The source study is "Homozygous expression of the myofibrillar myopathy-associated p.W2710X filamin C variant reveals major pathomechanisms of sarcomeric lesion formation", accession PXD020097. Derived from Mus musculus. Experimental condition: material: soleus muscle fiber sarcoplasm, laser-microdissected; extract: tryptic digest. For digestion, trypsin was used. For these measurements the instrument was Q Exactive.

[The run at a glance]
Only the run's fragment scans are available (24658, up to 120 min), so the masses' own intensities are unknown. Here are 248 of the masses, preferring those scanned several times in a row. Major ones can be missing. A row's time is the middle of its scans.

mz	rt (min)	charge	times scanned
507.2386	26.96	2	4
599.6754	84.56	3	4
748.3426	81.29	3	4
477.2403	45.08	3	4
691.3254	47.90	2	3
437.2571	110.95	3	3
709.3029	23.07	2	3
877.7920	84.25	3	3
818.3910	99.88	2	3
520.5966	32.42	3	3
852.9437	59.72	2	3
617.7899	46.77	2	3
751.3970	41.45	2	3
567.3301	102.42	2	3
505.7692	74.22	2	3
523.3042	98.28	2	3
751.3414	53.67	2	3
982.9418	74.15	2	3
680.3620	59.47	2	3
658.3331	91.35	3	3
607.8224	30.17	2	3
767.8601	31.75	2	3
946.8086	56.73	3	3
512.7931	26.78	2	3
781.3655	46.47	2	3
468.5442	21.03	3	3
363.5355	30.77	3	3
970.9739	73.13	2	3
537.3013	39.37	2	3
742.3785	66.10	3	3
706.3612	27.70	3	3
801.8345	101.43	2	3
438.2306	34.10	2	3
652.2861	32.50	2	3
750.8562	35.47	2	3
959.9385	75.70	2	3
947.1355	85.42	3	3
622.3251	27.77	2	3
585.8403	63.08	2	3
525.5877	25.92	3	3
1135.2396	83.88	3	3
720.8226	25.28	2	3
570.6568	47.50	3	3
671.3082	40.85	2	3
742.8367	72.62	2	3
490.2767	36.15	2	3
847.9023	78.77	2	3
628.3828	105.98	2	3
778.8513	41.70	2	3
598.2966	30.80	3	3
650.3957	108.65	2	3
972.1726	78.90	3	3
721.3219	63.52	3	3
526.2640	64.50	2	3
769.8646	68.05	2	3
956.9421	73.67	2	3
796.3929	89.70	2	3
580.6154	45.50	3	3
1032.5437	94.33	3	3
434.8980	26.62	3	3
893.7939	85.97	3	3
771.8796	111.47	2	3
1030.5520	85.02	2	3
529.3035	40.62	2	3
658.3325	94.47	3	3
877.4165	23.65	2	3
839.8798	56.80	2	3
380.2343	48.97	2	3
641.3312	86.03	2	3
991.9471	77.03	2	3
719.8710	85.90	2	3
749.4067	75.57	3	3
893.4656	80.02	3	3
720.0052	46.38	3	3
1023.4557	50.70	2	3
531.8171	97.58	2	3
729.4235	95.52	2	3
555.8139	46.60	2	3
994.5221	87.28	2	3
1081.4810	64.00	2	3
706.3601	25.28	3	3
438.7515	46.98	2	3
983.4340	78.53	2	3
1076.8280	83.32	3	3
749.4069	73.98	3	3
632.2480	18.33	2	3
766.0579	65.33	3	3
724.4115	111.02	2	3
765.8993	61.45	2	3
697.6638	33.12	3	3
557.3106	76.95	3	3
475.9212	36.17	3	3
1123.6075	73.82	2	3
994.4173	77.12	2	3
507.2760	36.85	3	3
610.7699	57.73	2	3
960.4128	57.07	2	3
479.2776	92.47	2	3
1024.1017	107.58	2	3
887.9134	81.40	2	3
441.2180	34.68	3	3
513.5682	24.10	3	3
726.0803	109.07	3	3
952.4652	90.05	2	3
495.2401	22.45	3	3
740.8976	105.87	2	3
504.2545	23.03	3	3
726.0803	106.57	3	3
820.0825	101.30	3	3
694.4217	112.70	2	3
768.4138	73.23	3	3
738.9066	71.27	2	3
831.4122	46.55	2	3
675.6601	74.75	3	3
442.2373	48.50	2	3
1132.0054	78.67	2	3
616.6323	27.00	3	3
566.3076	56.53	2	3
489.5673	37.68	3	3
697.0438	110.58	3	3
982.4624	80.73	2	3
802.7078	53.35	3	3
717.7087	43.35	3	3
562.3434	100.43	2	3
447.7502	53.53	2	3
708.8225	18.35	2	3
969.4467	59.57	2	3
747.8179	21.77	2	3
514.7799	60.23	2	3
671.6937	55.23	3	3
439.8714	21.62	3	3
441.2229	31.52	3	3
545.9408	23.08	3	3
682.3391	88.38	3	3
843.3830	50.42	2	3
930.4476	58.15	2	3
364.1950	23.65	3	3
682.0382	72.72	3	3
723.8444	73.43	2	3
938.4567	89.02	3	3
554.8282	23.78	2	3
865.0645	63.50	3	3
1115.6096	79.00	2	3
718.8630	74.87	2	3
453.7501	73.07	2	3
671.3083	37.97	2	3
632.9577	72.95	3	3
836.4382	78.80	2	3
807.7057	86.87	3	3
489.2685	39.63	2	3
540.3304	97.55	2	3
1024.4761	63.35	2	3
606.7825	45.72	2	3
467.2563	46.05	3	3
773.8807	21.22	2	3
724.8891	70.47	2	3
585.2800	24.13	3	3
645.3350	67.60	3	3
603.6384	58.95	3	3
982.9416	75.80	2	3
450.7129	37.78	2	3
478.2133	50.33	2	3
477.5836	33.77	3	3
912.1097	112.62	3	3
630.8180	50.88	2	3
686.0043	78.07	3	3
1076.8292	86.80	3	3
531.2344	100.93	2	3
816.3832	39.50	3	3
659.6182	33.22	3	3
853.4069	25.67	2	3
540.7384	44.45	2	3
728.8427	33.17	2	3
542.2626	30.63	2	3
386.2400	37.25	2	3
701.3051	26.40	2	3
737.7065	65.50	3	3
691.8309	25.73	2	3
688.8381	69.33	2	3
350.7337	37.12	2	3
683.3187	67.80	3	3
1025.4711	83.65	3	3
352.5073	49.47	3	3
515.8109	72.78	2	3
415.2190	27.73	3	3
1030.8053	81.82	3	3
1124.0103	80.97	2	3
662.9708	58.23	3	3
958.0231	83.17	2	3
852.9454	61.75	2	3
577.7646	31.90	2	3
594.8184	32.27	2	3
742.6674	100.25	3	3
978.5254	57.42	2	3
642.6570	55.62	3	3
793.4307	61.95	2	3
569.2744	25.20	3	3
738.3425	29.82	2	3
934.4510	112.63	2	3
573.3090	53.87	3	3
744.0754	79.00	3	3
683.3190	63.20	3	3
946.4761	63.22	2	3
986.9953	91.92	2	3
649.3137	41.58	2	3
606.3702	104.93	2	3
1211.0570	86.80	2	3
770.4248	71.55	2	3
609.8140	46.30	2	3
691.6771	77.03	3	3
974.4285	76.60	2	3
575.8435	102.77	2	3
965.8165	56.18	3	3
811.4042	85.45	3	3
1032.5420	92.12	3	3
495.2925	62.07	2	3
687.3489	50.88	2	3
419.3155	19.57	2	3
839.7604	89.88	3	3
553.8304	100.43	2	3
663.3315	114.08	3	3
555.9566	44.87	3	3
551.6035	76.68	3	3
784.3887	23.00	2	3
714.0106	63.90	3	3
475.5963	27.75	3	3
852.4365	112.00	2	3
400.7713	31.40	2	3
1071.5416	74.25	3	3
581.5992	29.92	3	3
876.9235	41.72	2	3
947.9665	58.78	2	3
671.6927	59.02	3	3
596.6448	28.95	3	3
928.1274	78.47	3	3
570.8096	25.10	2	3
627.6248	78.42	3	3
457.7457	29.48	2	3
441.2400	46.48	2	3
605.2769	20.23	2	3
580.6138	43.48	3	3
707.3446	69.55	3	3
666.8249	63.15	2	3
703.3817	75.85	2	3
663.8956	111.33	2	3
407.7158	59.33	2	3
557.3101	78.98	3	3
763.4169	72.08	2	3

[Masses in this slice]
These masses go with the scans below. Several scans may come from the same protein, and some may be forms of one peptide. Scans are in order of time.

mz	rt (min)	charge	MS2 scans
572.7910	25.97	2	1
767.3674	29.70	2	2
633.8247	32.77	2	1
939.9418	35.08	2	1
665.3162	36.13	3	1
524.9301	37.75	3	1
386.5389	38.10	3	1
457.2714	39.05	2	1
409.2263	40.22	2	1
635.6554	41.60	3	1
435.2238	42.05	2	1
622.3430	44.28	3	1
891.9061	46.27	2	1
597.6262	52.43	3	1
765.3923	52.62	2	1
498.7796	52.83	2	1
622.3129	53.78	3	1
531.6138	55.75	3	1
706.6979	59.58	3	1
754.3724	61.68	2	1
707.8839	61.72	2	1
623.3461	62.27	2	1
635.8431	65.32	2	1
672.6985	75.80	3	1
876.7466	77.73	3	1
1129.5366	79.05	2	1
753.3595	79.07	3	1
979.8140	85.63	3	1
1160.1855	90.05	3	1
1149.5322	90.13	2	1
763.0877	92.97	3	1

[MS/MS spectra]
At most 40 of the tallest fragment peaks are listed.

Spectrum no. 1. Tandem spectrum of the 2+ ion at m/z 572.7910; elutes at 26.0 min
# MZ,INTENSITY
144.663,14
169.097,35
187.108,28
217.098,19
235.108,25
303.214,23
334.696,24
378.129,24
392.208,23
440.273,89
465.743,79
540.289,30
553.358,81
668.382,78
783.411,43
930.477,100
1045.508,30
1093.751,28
Peak assignments: 187.11 (a2); 303.21 (y2); 334.70 (y5++); 378.13 (DFD internal); 392.21 (y6++); 440.27 (y3); 465.74 (y7++); 553.36 (y4); 668.38 (y5); 783.41 (y6); 930.48 (y7); 1045.51 (y8)
Proposed peptide: VDFDDIHRK, 99%
Protein: Troponin T, slow skeletal muscle (Tnnt1, O88346) (or a close relative)

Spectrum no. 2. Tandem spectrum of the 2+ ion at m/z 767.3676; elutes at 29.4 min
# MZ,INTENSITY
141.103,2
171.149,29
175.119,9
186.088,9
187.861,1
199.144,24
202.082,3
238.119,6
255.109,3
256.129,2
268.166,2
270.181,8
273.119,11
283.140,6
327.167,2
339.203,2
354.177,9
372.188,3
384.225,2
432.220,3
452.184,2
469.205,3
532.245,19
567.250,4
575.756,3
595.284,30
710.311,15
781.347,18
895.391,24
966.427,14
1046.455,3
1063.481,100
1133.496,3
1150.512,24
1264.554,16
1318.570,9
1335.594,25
Peak assignments: 171.15 (a2); 175.12 (y1); 186.09 (AN internal); 199.14 (b2); 202.08 (NS internal); 238.12 (SPA-H2O internal); 255.11 (ANS-H2O internal); 256.13 (SPA internal); 270.18 (b3); 273.12 (ANS internal); 283.14 (PAN internal); 354.18 (PANA internal); 372.19 (VANS internal); 384.23 (b4); 432.22 (y3); 469.21 (PANAD internal); 532.25 (y9++); 567.25 (y10-NH3++); 575.76 (y10++); 595.28 (y4); 710.31 (y5); 781.35 (y6); 895.39 (y7); 966.43 (y8); 1046.46 (y9-NH3); 1063.48 (y9); 1133.50 (y10-NH3); 1150.51 (y10); 1264.55 (y11); 1318.57 (y12-NH3); 1335.59 (y12)
Proposed peptide: VVANSPANADYQER, 99%
Protein: Isoform 2 of LIM domain-binding protein 3 (Ldb3, Q9JKS4-2) (or a close relative)

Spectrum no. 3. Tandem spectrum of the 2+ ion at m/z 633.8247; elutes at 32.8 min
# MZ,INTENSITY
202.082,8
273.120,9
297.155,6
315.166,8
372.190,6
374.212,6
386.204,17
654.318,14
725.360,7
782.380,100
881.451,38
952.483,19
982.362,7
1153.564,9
Peak assignments: 202.08 (SN internal); 273.12 (SNA internal); 297.16 (b3-H2O); 315.17 (b3); 372.19 (SNAV internal); 386.20 (b4); 654.32 (y6); 725.36 (y7); 782.38 (y8); 881.45 (y9); 952.48 (y10); 1153.56 (y12)
Proposed peptide: ISNAVGAAYSSAR, 99%
Protein: Obscurin (Obscn, A2AAJ9)

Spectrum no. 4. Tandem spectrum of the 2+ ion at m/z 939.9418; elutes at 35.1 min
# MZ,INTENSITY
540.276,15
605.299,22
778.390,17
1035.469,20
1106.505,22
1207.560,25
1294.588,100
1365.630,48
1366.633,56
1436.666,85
Peak assignments: 605.30 (y6); 1035.47 (y10); 1106.51 (y11); 1207.56 (y12); 1294.59 (y13); 1365.63 (y14); 1366.63 (y14 iso1); 1436.67 (y15)
Proposed peptide: AGNSLAASTAEETAGSAQSR, 90%
Protein: Laminin subunit beta-2 (Lamb2, Q61292)

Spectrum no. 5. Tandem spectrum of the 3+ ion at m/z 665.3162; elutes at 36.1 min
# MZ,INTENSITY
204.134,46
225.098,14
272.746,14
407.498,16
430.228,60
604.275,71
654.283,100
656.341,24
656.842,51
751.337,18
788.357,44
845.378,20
Peak assignments: 225.10 (b2); 604.28 (y5); 654.28 (b6); 751.34 (b7); 788.36 (y7); 845.38 (y8)
Proposed peptide: SHSLDNPPVTTGPSPEAC(+57.02)K, 90%
Protein: Obscurin (Obscn, A2AAJ9)

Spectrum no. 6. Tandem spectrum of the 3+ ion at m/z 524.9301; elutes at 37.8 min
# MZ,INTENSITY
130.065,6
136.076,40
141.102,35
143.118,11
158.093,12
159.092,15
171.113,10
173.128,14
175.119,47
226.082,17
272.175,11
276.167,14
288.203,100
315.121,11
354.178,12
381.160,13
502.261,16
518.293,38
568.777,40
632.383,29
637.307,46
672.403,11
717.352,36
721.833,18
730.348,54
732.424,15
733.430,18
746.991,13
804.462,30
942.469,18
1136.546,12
Peak assignments: no assignments
Proposed peptide: no reliable match

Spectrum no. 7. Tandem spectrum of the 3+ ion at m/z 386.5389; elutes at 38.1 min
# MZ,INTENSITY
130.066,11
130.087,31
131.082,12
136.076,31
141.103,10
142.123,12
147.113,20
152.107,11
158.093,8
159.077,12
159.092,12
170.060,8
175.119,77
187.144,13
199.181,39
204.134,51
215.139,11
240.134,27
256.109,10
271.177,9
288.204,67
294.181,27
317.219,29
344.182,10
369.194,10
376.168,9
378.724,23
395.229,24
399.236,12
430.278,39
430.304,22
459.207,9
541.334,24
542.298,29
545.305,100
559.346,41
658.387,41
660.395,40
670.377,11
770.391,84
Peak assignments: 130.09 (y1-NH3); 131.08 (a2); 147.11 (y1); 159.08 (b2); 294.18 (y2); 376.17 (PMF internal); 395.23 (y3); 542.30 (y4); 770.39 (y6)
Proposed peptide: GTTKPMFTFK, 95%
Protein: Synaptopodin-2 (Synpo2, Q91YE8)

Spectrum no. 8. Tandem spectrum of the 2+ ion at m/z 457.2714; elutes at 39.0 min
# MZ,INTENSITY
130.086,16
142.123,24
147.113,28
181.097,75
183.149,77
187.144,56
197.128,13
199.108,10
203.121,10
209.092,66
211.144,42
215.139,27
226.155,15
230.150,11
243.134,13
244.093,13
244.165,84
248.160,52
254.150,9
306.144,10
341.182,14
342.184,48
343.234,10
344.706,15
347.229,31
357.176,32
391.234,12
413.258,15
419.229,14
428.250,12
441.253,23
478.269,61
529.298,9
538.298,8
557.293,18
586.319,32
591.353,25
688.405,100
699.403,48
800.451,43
Peak assignments: 130.09 (y1-NH3); 147.11 (y1); 226.16 (y2-H2O); 244.17 (y2); 428.25 (b3); 529.30 (a4); 557.29 (b4)
Proposed peptide: (+57.02)-KLEEIPK, 20%; K(+57.02)LEEIPK, 15%
Protein: 26S proteasome non-ATPase regulatory subunit 12 (Psmd12, Q9D8W5), if the peptide is right

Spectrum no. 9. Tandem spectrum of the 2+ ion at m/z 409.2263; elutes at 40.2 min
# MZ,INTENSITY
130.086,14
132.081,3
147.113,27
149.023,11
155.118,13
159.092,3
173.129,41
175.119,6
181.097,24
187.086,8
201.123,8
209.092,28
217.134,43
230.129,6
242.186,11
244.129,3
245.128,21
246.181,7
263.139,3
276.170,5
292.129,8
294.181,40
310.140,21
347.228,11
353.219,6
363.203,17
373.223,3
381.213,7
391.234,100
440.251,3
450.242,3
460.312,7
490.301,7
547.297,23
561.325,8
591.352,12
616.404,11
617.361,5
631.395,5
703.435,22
Peak assignments: 130.09 (y1-NH3); 147.11 (y1); 173.13 (TV-CO internal); 201.12 (TV internal); 209.09 (b2-H2O); 217.13 (PF-CO internal); 245.13 (PF internal); 276.17 (y2-H2O); 294.18 (y2); 310.14 (b3-H2O); 373.22 (y3-H2O); 391.23 (y3); 490.30 (y4); 591.35 (y5)
Proposed peptide: EPTVPFK, 98%
Protein: Obscurin (Obscn, A2AAJ9)

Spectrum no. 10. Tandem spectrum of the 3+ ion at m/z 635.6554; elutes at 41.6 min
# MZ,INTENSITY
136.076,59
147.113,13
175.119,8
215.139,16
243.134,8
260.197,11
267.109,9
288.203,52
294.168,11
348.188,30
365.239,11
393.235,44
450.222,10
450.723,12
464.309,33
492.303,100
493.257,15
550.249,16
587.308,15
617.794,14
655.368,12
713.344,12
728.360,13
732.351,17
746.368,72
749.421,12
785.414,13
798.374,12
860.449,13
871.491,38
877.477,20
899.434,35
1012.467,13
Peak assignments: 136.08 (imm. Y); 147.11 (y1); 260.20 (y2); 294.17 (b2); 365.24 (a3); 393.24 (b3); 450.22 (b7++); 464.31 (a4); 492.30 (b4); 655.37 (b5); 749.42 (y6); 860.45 (y7-NH3); 877.48 (y7); 899.43 (b7)
Proposed peptide: RHVVYEDEQENFVLK, 99%
Protein: Obscurin (Obscn, A2AAJ9)

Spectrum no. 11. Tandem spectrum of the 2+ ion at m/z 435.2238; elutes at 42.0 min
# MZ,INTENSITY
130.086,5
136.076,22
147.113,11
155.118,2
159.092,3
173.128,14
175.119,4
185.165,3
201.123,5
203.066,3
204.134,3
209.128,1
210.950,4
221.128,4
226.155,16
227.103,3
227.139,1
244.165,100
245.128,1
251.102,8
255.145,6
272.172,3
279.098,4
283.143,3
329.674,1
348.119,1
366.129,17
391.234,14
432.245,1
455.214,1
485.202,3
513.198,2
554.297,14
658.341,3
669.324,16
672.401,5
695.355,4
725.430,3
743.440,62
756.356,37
Peak assignments: 130.09 (y1-NH3); 136.08 (imm. Y); 147.11 (y1); 173.13 (a2); 201.12 (b2); 203.07 (SD internal); 226.16 (y2-H2O); 227.14 (y2-NH3); 244.17 (y2); 245.13 (FP internal); 251.10 (DY-CO internal); 279.10 (DY internal); 348.12 (SDY-H2O internal); 366.13 (SDY internal); 391.23 (y3); 513.20 (SDYF internal); 554.30 (y4); 669.32 (y5); 756.36 (y6)
Proposed peptide: LSDYFPK, 99%
Protein: Cytochrome c1, heme protein, mitochondrial (Cyc1, Q9D0M3)

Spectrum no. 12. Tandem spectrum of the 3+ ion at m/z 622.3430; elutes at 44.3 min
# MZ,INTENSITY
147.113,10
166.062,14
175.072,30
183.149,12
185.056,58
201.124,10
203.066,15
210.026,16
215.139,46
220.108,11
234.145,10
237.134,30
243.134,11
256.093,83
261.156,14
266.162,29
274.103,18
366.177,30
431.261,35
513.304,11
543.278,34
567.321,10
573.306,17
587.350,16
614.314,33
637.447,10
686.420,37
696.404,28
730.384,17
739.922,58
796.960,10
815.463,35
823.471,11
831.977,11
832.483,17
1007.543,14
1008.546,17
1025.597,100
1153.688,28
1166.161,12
Peak assignments: 147.11 (y1); 175.07 (a2); 185.06 (b2-H2O); 201.12 (LS internal); 203.07 (b2); 215.14 (IE-CO internal); 243.13 (IE internal); 256.09 (b3-H2O); 261.16 (y3); 266.16 (HK internal); 274.10 (b3); 431.26 (y5); 513.30 (y10++); 587.35 (y6); 686.42 (y7); 696.40 (y13++); 739.92 (y14++); 815.46 (y8); 823.47 (y16-NH3++); 831.98 (y16++); 832.48 (y16++ iso1); 1025.60 (y10); 1153.69 (y11)
Proposed peptide: DSALSTHKPIEVK(+27.99)GLGGK, 90%
Protein: Isoform 2 of LIM domain-binding protein 3 (Ldb3, Q9JKS4-2) (or a close relative)

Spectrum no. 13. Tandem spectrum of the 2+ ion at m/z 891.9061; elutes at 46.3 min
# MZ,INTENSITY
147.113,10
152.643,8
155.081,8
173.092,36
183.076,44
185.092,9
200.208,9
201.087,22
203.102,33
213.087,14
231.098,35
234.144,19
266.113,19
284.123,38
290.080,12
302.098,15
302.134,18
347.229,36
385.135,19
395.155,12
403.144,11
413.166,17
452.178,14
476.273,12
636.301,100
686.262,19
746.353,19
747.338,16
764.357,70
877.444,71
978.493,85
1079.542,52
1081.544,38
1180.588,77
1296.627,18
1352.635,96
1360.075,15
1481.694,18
Peak assignments: 147.11 (y1); 173.09 (a2); 183.08 (b2-H2O); 185.09 (TT-H2O internal); 201.09 (b2); 203.10 (TT internal); 213.09 (TE-H2O internal); 231.10 (TE internal); 234.14 (y2); 284.12 (b3-H2O); 290.08 (C(+57.02)E internal); 302.10 (EGD internal); 302.13 (b3); 347.23 (y3); 403.14 (TEGD internal); 413.17 (b4-H2O); 476.27 (y4); 636.30 (y5); 686.26 (b7-H2O); 746.35 (y6-H2O); 747.34 (y6-NH3); 764.36 (y6); 877.44 (y7); 978.49 (y8); 1079.54 (y9); 1180.59 (y10); 1352.64 (y12)
Proposed peptide: EATEGDTTTLQC(+57.02)ELSK, 99%
Protein: Obscurin (Obscn, A2AAJ9)

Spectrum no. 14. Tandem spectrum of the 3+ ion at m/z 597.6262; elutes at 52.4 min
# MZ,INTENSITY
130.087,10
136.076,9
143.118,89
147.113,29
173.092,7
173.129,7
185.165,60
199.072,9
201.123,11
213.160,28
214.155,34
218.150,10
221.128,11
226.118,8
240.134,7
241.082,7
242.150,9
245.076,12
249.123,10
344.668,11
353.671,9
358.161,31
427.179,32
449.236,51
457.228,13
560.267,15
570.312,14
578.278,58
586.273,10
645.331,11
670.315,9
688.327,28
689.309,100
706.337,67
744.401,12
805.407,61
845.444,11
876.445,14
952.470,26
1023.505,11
Peak assignments: 130.09 (y1-NH3); 147.11 (y1); 173.09 (TA internal); 185.17 (a2); 201.12 (y2-NH3); 213.16 (b2); 218.15 (y2); 245.08 (ED internal); 344.67 (y7-H2O++); 353.67 (y7++); 358.16 (IED internal); 449.24 (y5); 457.23 (b4); 560.27 (y6-H2O); 570.31 (b5); 578.28 (y6); 688.33 (y7-H2O); 689.31 (y7-NH3); 706.34 (y7); 805.41 (y8); 876.45 (y9)
Proposed peptide: VIEDLEDTAVQEGSSAK, 99%
Protein: Obscurin (Obscn, A2AAJ9)

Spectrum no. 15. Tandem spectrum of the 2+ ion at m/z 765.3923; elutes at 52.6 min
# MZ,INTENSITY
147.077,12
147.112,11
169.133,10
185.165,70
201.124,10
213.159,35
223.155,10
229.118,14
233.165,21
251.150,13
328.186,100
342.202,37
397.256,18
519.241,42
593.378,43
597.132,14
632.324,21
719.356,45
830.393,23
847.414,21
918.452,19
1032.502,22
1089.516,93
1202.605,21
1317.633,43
Peak assignments: 147.11 (y1); 185.17 (a2); 201.12 (SL internal); 213.16 (b2); 229.12 (ID internal); 328.19 (b3); 342.20 (IDL internal); 519.24 (y4); 632.32 (y5); 719.36 (y6); 830.39 (y7-NH3); 847.41 (y7); 918.45 (y8); 1032.50 (y9); 1089.52 (y10); 1202.61 (y11); 1317.63 (y12)
Proposed peptide: VIDLGNAQSLDQEK, 99%
Protein: Obscurin (Obscn, A2AAJ9)

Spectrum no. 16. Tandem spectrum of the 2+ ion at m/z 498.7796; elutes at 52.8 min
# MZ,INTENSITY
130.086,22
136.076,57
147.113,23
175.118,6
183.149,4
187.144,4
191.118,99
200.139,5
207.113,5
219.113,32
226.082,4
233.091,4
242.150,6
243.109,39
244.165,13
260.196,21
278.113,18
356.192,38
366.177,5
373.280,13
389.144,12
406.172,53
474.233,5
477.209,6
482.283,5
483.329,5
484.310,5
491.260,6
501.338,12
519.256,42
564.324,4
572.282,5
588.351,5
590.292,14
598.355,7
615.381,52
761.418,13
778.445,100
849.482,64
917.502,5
Peak assignments: 130.09 (y1-NH3); 136.08 (imm. Y); 147.11 (y1); 191.12 (a2); 219.11 (b2); 242.15 (QL internal); 243.11 (NQ internal); 260.20 (y2); 278.11 (YN internal); 356.19 (NQL internal); 373.28 (y3); 406.17 (YNQ internal); 477.21 (AYNQ internal); 483.33 (y4-H2O); 484.31 (y4-NH3); 501.34 (y4); 519.26 (YNQL internal); 598.36 (y5-NH3); 615.38 (y5); 761.42 (y6-NH3); 778.45 (y6); 849.48 (y7)
Proposed peptide: FAYNQLIK, 99%
Protein: Collagen alpha-2(VI) chain (Col6a2, Q02788)

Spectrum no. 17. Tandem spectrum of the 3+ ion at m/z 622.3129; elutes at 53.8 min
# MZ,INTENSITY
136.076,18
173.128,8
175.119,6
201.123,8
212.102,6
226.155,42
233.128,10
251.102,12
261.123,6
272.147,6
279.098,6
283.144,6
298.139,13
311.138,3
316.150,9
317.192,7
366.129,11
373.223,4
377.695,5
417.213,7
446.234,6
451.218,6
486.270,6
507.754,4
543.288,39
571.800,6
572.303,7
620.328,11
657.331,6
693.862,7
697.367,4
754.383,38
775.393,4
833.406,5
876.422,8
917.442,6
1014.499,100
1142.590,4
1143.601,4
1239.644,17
Compared with scan 11, this peptide measures about 995.48 Da heavier. Recurring here: that scan's b2. Moved by the same mass: that scan's y1 to 1142.59 (y10 here), y2 to 1239.64 (y11 here).
Peak assignments: 136.08 (imm. Y); 173.13 (a2); 175.12 (y1); 201.12 (b2); 212.10 (PN internal); 226.16 (PK internal); 233.13 (PY-CO internal); 251.10 (DY-CO internal); 261.12 (PY internal); 272.15 (y5++); 279.10 (DY internal); 283.14 (YF-CO internal); 298.14 (b3-H2O); 311.14 (YF internal); 316.15 (b3); 317.19 (y3); 366.13 (SDY internal); 373.22 (FPK internal); 377.70 (y7++); 417.21 (b7-H2O++); 446.23 (y4); 486.27 (PKPY internal); 507.75 (y9++); 543.29 (y5); 571.80 (y10++); 572.30 (y10++ iso1); 620.33 (y11++); 657.33 (y6); 693.86 (y12++); 697.37 (PKPYPN internal); 754.38 (y7); 775.39 (y13++); 876.42 (y15++); 917.44 (y8); 1014.50 (y9); 1142.59 (y10); 1143.60 (y10 iso1); 1239.64 (y11)
Proposed peptide: LSDYFPKPYPNPEAAR, 99%
Protein: Cytochrome c1, heme protein, mitochondrial (Cyc1, Q9D0M3)

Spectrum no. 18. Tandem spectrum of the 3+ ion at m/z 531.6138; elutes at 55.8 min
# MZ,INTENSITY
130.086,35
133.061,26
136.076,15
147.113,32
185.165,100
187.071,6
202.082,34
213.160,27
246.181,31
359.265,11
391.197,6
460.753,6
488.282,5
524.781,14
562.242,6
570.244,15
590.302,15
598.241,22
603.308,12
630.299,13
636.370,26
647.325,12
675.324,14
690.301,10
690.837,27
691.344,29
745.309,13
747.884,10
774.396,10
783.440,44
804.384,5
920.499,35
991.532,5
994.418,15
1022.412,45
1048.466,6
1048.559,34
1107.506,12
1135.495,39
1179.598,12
Peak assignments: 130.09 (y1-NH3); 136.08 (imm. Y); 147.11 (y1); 185.17 (a2); 202.08 (SN internal); 213.16 (b2); 246.18 (y2); 359.27 (y3); 391.20 (GGYL internal); 460.75 (y8++); 524.78 (y10++); 590.30 (y11++); 636.37 (y6); 647.33 (y12++); 690.84 (y13++); 691.34 (y13++ iso1); 783.44 (y7); 920.50 (y8); 991.53 (y9); 1048.56 (y10); 1179.60 (y11)
Proposed peptide: VLSNMGAHFGGYLVK, 99%
Protein: Troponin T, slow skeletal muscle (Tnnt1, O88346)

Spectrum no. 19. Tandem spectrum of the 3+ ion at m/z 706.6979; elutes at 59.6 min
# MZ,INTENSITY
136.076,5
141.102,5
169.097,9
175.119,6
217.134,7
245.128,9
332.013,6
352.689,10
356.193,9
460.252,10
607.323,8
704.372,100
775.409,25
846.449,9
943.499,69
Peak assignments: 141.10 (PA-CO internal); 169.10 (PA internal); 175.12 (y1); 217.13 (PF-CO internal); 245.13 (PF internal); 352.69 (y6++); 356.19 (y3-NH3); 460.25 (y4); 607.32 (y5); 704.37 (y6); 775.41 (y7); 846.45 (y8); 943.50 (y9)
Proposed peptide: TAKPFLGSMNQPAAPFSPTR, 90%
Protein: Synaptopodin-2 (Synpo2, Q91YE8)

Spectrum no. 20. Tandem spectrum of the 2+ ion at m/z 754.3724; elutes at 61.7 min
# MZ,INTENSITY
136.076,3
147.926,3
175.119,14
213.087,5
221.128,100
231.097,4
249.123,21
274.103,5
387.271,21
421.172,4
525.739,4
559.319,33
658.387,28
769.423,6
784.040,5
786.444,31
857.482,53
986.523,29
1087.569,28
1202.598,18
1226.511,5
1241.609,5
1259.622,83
Peak assignments: 175.12 (y1); 213.09 (TE-H2O internal); 221.13 (a2); 231.10 (TE internal); 249.12 (b2); 274.10 (GDT internal); 387.27 (y3); 421.17 (b4); 559.32 (y5); 658.39 (y6); 769.42 (y7-NH3); 786.44 (y7); 857.48 (y8); 986.52 (y9); 1087.57 (y10); 1202.60 (y11); 1241.61 (y12-H2O); 1259.62 (y12)
Proposed peptide: TFGDTEAQVGDVLR, 99%
Protein: Obscurin (Obscn, A2AAJ9)

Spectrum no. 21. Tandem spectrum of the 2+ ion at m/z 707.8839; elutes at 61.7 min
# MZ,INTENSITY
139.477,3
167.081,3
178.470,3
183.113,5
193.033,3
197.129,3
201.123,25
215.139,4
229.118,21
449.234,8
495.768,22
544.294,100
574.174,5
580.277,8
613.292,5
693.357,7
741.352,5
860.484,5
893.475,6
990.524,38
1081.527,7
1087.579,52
Peak assignments: 197.13 (VP internal); 201.12 (a2); 229.12 (b2); 449.23 (y4); 495.77 (y9++); 544.29 (y10++); 580.28 (y5); 693.36 (y6); 893.48 (y8); 990.52 (y9); 1087.58 (y10)
Proposed peptide: EVVPPSIIMSSQK, 99%
Protein: NADH dehydrogenase [ubiquinone] 1 alpha subcomplex subunit 7 (Ndufa7, Q9Z1P6)

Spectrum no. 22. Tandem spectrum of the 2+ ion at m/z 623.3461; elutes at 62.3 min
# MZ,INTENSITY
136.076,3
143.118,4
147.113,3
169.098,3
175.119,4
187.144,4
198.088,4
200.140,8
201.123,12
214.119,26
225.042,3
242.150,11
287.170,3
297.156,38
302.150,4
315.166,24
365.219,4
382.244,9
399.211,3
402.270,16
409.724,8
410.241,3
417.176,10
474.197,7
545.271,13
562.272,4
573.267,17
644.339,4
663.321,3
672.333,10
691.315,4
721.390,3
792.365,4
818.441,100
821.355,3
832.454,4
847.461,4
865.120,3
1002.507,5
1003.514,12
Peak assignments: 147.11 (y1); 214.12 (b2); 287.17 (a3); 297.16 (b3-H2O); 302.15 (PGF internal); 315.17 (b3); 402.27 (y4); 409.72 (y8++); 410.24 (b4-H2O); 417.18 (PGFD internal); 474.20 (PGFDG internal); 573.27 (PGFDGV internal); 721.39 (y7); 818.44 (y8)
Proposed peptide: VNTIPGFDGVVK, 90%
Protein: Propionyl-CoA carboxylase alpha chain, mitochondrial (Pcca, Q91ZA3)

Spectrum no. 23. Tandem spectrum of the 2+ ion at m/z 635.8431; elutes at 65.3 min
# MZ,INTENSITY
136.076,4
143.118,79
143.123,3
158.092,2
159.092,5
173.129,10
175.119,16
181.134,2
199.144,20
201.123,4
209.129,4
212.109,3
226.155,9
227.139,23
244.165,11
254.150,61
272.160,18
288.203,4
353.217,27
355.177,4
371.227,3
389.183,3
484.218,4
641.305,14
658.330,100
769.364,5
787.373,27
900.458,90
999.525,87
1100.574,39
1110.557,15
Peak assignments: 158.09 (y1-NH3); 173.13 (a2); 175.12 (y1); 201.12 (b2); 244.17 (a3); 254.15 (b3-H2O); 272.16 (b3); 353.22 (b4-H2O); 371.23 (b4); 900.46 (y7); 999.53 (b9)
Proposed peptide: SLAVEQKDQPR, 95%
Protein: Fer-1-like protein 5 (Fer1l5, P0DM40)

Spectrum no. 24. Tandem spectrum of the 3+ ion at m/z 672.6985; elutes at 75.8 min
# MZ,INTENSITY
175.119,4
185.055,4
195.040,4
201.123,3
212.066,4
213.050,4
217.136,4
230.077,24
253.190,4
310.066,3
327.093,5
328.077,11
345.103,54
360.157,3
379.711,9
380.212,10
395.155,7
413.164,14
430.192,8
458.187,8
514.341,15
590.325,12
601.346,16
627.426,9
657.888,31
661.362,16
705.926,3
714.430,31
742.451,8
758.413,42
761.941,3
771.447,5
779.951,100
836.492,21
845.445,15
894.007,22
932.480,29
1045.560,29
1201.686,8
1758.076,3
Peak assignments: 175.12 (y1); 201.12 (LS internal); 212.07 (b2-H2O); 213.05 (b2-NH3); 230.08 (b2); 327.09 (b3-H2O); 328.08 (b3-NH3); 345.10 (b3); 360.16 (DIM internal); 430.19 (a4); 458.19 (b4); 601.35 (y11++); 657.89 (y12++); 714.43 (y13++); 779.95 (y14++); 836.49 (y15++); 894.01 (y16++); 1201.69 (y11)
Proposed peptide: DNDIMLIKLSSP(+15.99)VTLNAR, 90%
Protein: trypsin (Try10, Q792Z1)

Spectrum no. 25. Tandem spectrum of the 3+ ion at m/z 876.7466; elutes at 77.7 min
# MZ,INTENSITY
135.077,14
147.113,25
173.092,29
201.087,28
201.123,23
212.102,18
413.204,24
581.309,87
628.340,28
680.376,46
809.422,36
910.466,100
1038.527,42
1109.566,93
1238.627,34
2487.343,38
Peak assignments: 147.11 (y1); 173.09 (a2); 201.09 (b2); 201.12 (LS internal); 581.31 (y4); 680.38 (y5); 809.42 (y6); 910.47 (y7); 1038.53 (y8); 1109.57 (y9)
Proposed peptide: AEAGNSATLSC(+57.02)EVTQAQTEVTWFK, 90%
Protein: Obscurin (Obscn, A2AAJ9)

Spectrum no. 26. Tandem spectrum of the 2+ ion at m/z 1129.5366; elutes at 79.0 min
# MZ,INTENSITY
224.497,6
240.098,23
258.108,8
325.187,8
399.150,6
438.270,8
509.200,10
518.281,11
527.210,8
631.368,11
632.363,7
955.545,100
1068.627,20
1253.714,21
Peak assignments: 240.10 (b2-H2O); 258.11 (b2); 325.19 (PQV internal); 438.27 (LPQV internal); 518.28 (y4); 527.21 (b5-H2O); 631.37 (y5); 955.55 (y8); 1068.63 (y9); 1253.71 (y11)
Proposed peptide: EQEGTESDEGQLPQVLEELK, 90%
Protein: Obscurin (Obscn, A2AAJ9)

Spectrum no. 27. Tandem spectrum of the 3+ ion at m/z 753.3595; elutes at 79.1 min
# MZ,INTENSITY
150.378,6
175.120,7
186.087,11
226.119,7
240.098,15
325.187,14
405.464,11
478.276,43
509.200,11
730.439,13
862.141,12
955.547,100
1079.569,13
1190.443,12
Peak assignments: 186.09 (GQ internal); 226.12 (PQ internal); 240.10 (b2-H2O); 325.19 (PQV internal); 478.28 (y8++); 730.44 (y6); 955.55 (y8); 1190.44 (b11)
Proposed peptide: EQEGTESDEGQLPQVLEELK, 60%
Protein: Obscurin (Obscn, A2AAJ9), if the peptide is right

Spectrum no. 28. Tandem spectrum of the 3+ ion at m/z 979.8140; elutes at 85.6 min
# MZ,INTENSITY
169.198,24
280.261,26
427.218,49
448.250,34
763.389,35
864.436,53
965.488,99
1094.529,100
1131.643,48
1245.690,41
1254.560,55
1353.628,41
Peak assignments: 427.22 (b4); 448.25 (y4); 763.39 (y7); 864.44 (y8); 965.49 (y9); 1094.53 (y10); 1254.56 (y11); 1353.63 (y12)
Proposed peptide: PLTDVTVTEGEDLTLVC(+57.02)ETTTVDSSVR, 90%
Protein: Obscurin (Obscn, A2AAJ9)

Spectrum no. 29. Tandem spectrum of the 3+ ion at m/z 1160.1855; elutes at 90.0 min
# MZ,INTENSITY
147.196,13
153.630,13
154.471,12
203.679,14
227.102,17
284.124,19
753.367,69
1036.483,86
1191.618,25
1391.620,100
Peak assignments: 227.10 (EP internal); 284.12 (EGP internal); 753.37 (y5); 1036.48 (y8); 1391.62 (y11)
Proposed peptide: SPAELSEEELFLSADEGPGEPEEPADWQTYR, 60%
Protein: Obscurin (Obscn, A2AAJ9), if the peptide is right

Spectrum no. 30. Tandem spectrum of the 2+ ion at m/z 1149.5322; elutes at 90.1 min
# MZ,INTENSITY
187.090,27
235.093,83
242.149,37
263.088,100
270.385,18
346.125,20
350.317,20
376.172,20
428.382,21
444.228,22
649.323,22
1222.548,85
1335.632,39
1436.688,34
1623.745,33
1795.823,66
Peak assignments: 235.09 (a2); 242.15 (LQ internal); 263.09 (b2); 346.13 (TED internal); 376.17 (b3); 444.23 (MLQA internal); 649.32 (y5); 1222.55 (y10); 1335.63 (y11); 1436.69 (y12)
Proposed peptide: MMLQATGETITEDDIEELMK, 90%
Protein: Troponin C, slow skeletal and cardiac muscles (Tnnc1, P19123)

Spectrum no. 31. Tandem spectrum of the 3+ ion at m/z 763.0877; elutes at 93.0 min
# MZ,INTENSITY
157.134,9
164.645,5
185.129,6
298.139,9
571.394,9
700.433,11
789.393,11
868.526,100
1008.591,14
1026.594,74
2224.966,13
Peak assignments: 157.13 (a2); 185.13 (b2); 298.14 (PAE internal); 571.39 (y5); 700.43 (y6); 868.53 (y8); 1008.59 (y10-H2O); 1026.59 (y10)
Proposed peptide: ALIGMTAGATGAFVGTPAEVALIR, 60%
Protein: Mitochondrial 2-oxoglutarate/malate carrier protein (Slc25a11, Q9CR62), if the peptide is right

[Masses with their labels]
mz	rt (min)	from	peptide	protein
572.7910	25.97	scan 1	VDFDDIHRK	Tnnt1 (or a close relative)
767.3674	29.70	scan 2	VVANSPANADYQER	Ldb3 (or a close relative)
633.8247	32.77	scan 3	ISNAVGAAYSSAR	Obscn
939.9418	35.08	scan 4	AGNSLAASTAEETAGSAQSR	Lamb2
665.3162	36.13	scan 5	SHSLDNPPVTTGPSPEAC(+57.02)K	Obscn
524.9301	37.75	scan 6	unknown	-
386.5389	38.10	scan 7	GTTKPMFTFK	Synpo2
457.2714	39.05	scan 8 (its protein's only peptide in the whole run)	(+57.02)-KLEEIPK (only a guess)	Psmd12, if the peptide is right (rests on one peptide)
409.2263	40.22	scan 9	EPTVPFK	Obscn
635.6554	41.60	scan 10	RHVVYEDEQENFVLK	Obscn
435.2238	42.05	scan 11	LSDYFPK	Cyc1
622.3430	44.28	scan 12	DSALSTHKPIEVK(+27.99)GLGGK	Ldb3 (or a close relative)
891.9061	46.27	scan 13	EATEGDTTTLQC(+57.02)ELSK	Obscn
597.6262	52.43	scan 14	VIEDLEDTAVQEGSSAK	Obscn
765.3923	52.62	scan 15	VIDLGNAQSLDQEK	Obscn
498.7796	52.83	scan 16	FAYNQLIK	Col6a2
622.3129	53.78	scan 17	LSDYFPKPYPNPEAAR	Cyc1
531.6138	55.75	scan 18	VLSNMGAHFGGYLVK	Tnnt1
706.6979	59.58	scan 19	TAKPFLGSMNQPAAPFSPTR	Synpo2
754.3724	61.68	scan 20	TFGDTEAQVGDVLR	Obscn
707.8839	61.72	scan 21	EVVPPSIIMSSQK	Ndufa7
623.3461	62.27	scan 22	VNTIPGFDGVVK	Pcca
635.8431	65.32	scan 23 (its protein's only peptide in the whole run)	SLAVEQKDQPR	Fer1l5 (rests on one peptide)
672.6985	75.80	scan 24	DNDIMLIKLSSP(+15.99)VTLNAR	Try10
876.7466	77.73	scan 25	AEAGNSATLSC(+57.02)EVTQAQTEVTWFK	Obscn
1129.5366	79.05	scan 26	EQEGTESDEGQLPQVLEELK	Obscn
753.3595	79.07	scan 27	EQEGTESDEGQLPQVLEELK (uncertain)	Obscn, if the peptide is right
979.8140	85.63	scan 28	PLTDVTVTEGEDLTLVC(+57.02)ETTTVDSSVR	Obscn
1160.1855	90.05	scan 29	SPAELSEEELFLSADEGPGEPEEPADWQTYR (uncertain)	Obscn, if the peptide is right
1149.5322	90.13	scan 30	MMLQATGETITEDDIEELMK	Tnnc1
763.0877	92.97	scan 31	ALIGMTAGATGAFVGTPAEVALIR (uncertain)	Slc25a11, if the peptide is right

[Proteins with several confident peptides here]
- Scans 1 and 18: 2 peptides of Troponin T, slow skeletal muscle (Tnnt1, O88346). These scans cover residues 61-69 and 153-167 of its 262 residues. 1 of the peptides could also come from a close relative.
- Scans 2 and 12: 2 peptides of Isoform 2 of LIM domain-binding protein 3 (Ldb3, Q9JKS4-2). These scans cover residues 108-121 and 129-146 of its 684 residues. Each could also come from a close relative.
- Scans 3, 5, 9, 10, 13, 14, 15, 20, 25, 26 and 28: 11 peptides of Obscurin (Obscn, A2AAJ9). These scans cover residues 281-295, 328-334, 875-898, 3439-3455, 3533-3559, 3804-3819, 5852-5865, 6197-6216, 6284-6296, 7908-7926 and 8725-8738 of its 8886 residues. Scans 27 and 29 may belong here too.
- Scans 7 and 19: 2 peptides of Synaptopodin-2 (Synpo2, Q91YE8). These scans cover residues 580-599 and 683-692 of its 1087 residues.
- Scans 11 and 17: 2 peptides of Cytochrome c1, heme protein, mitochondrial (Cyc1, Q9D0M3). These scans cover residues 171-186 of its 325 residues.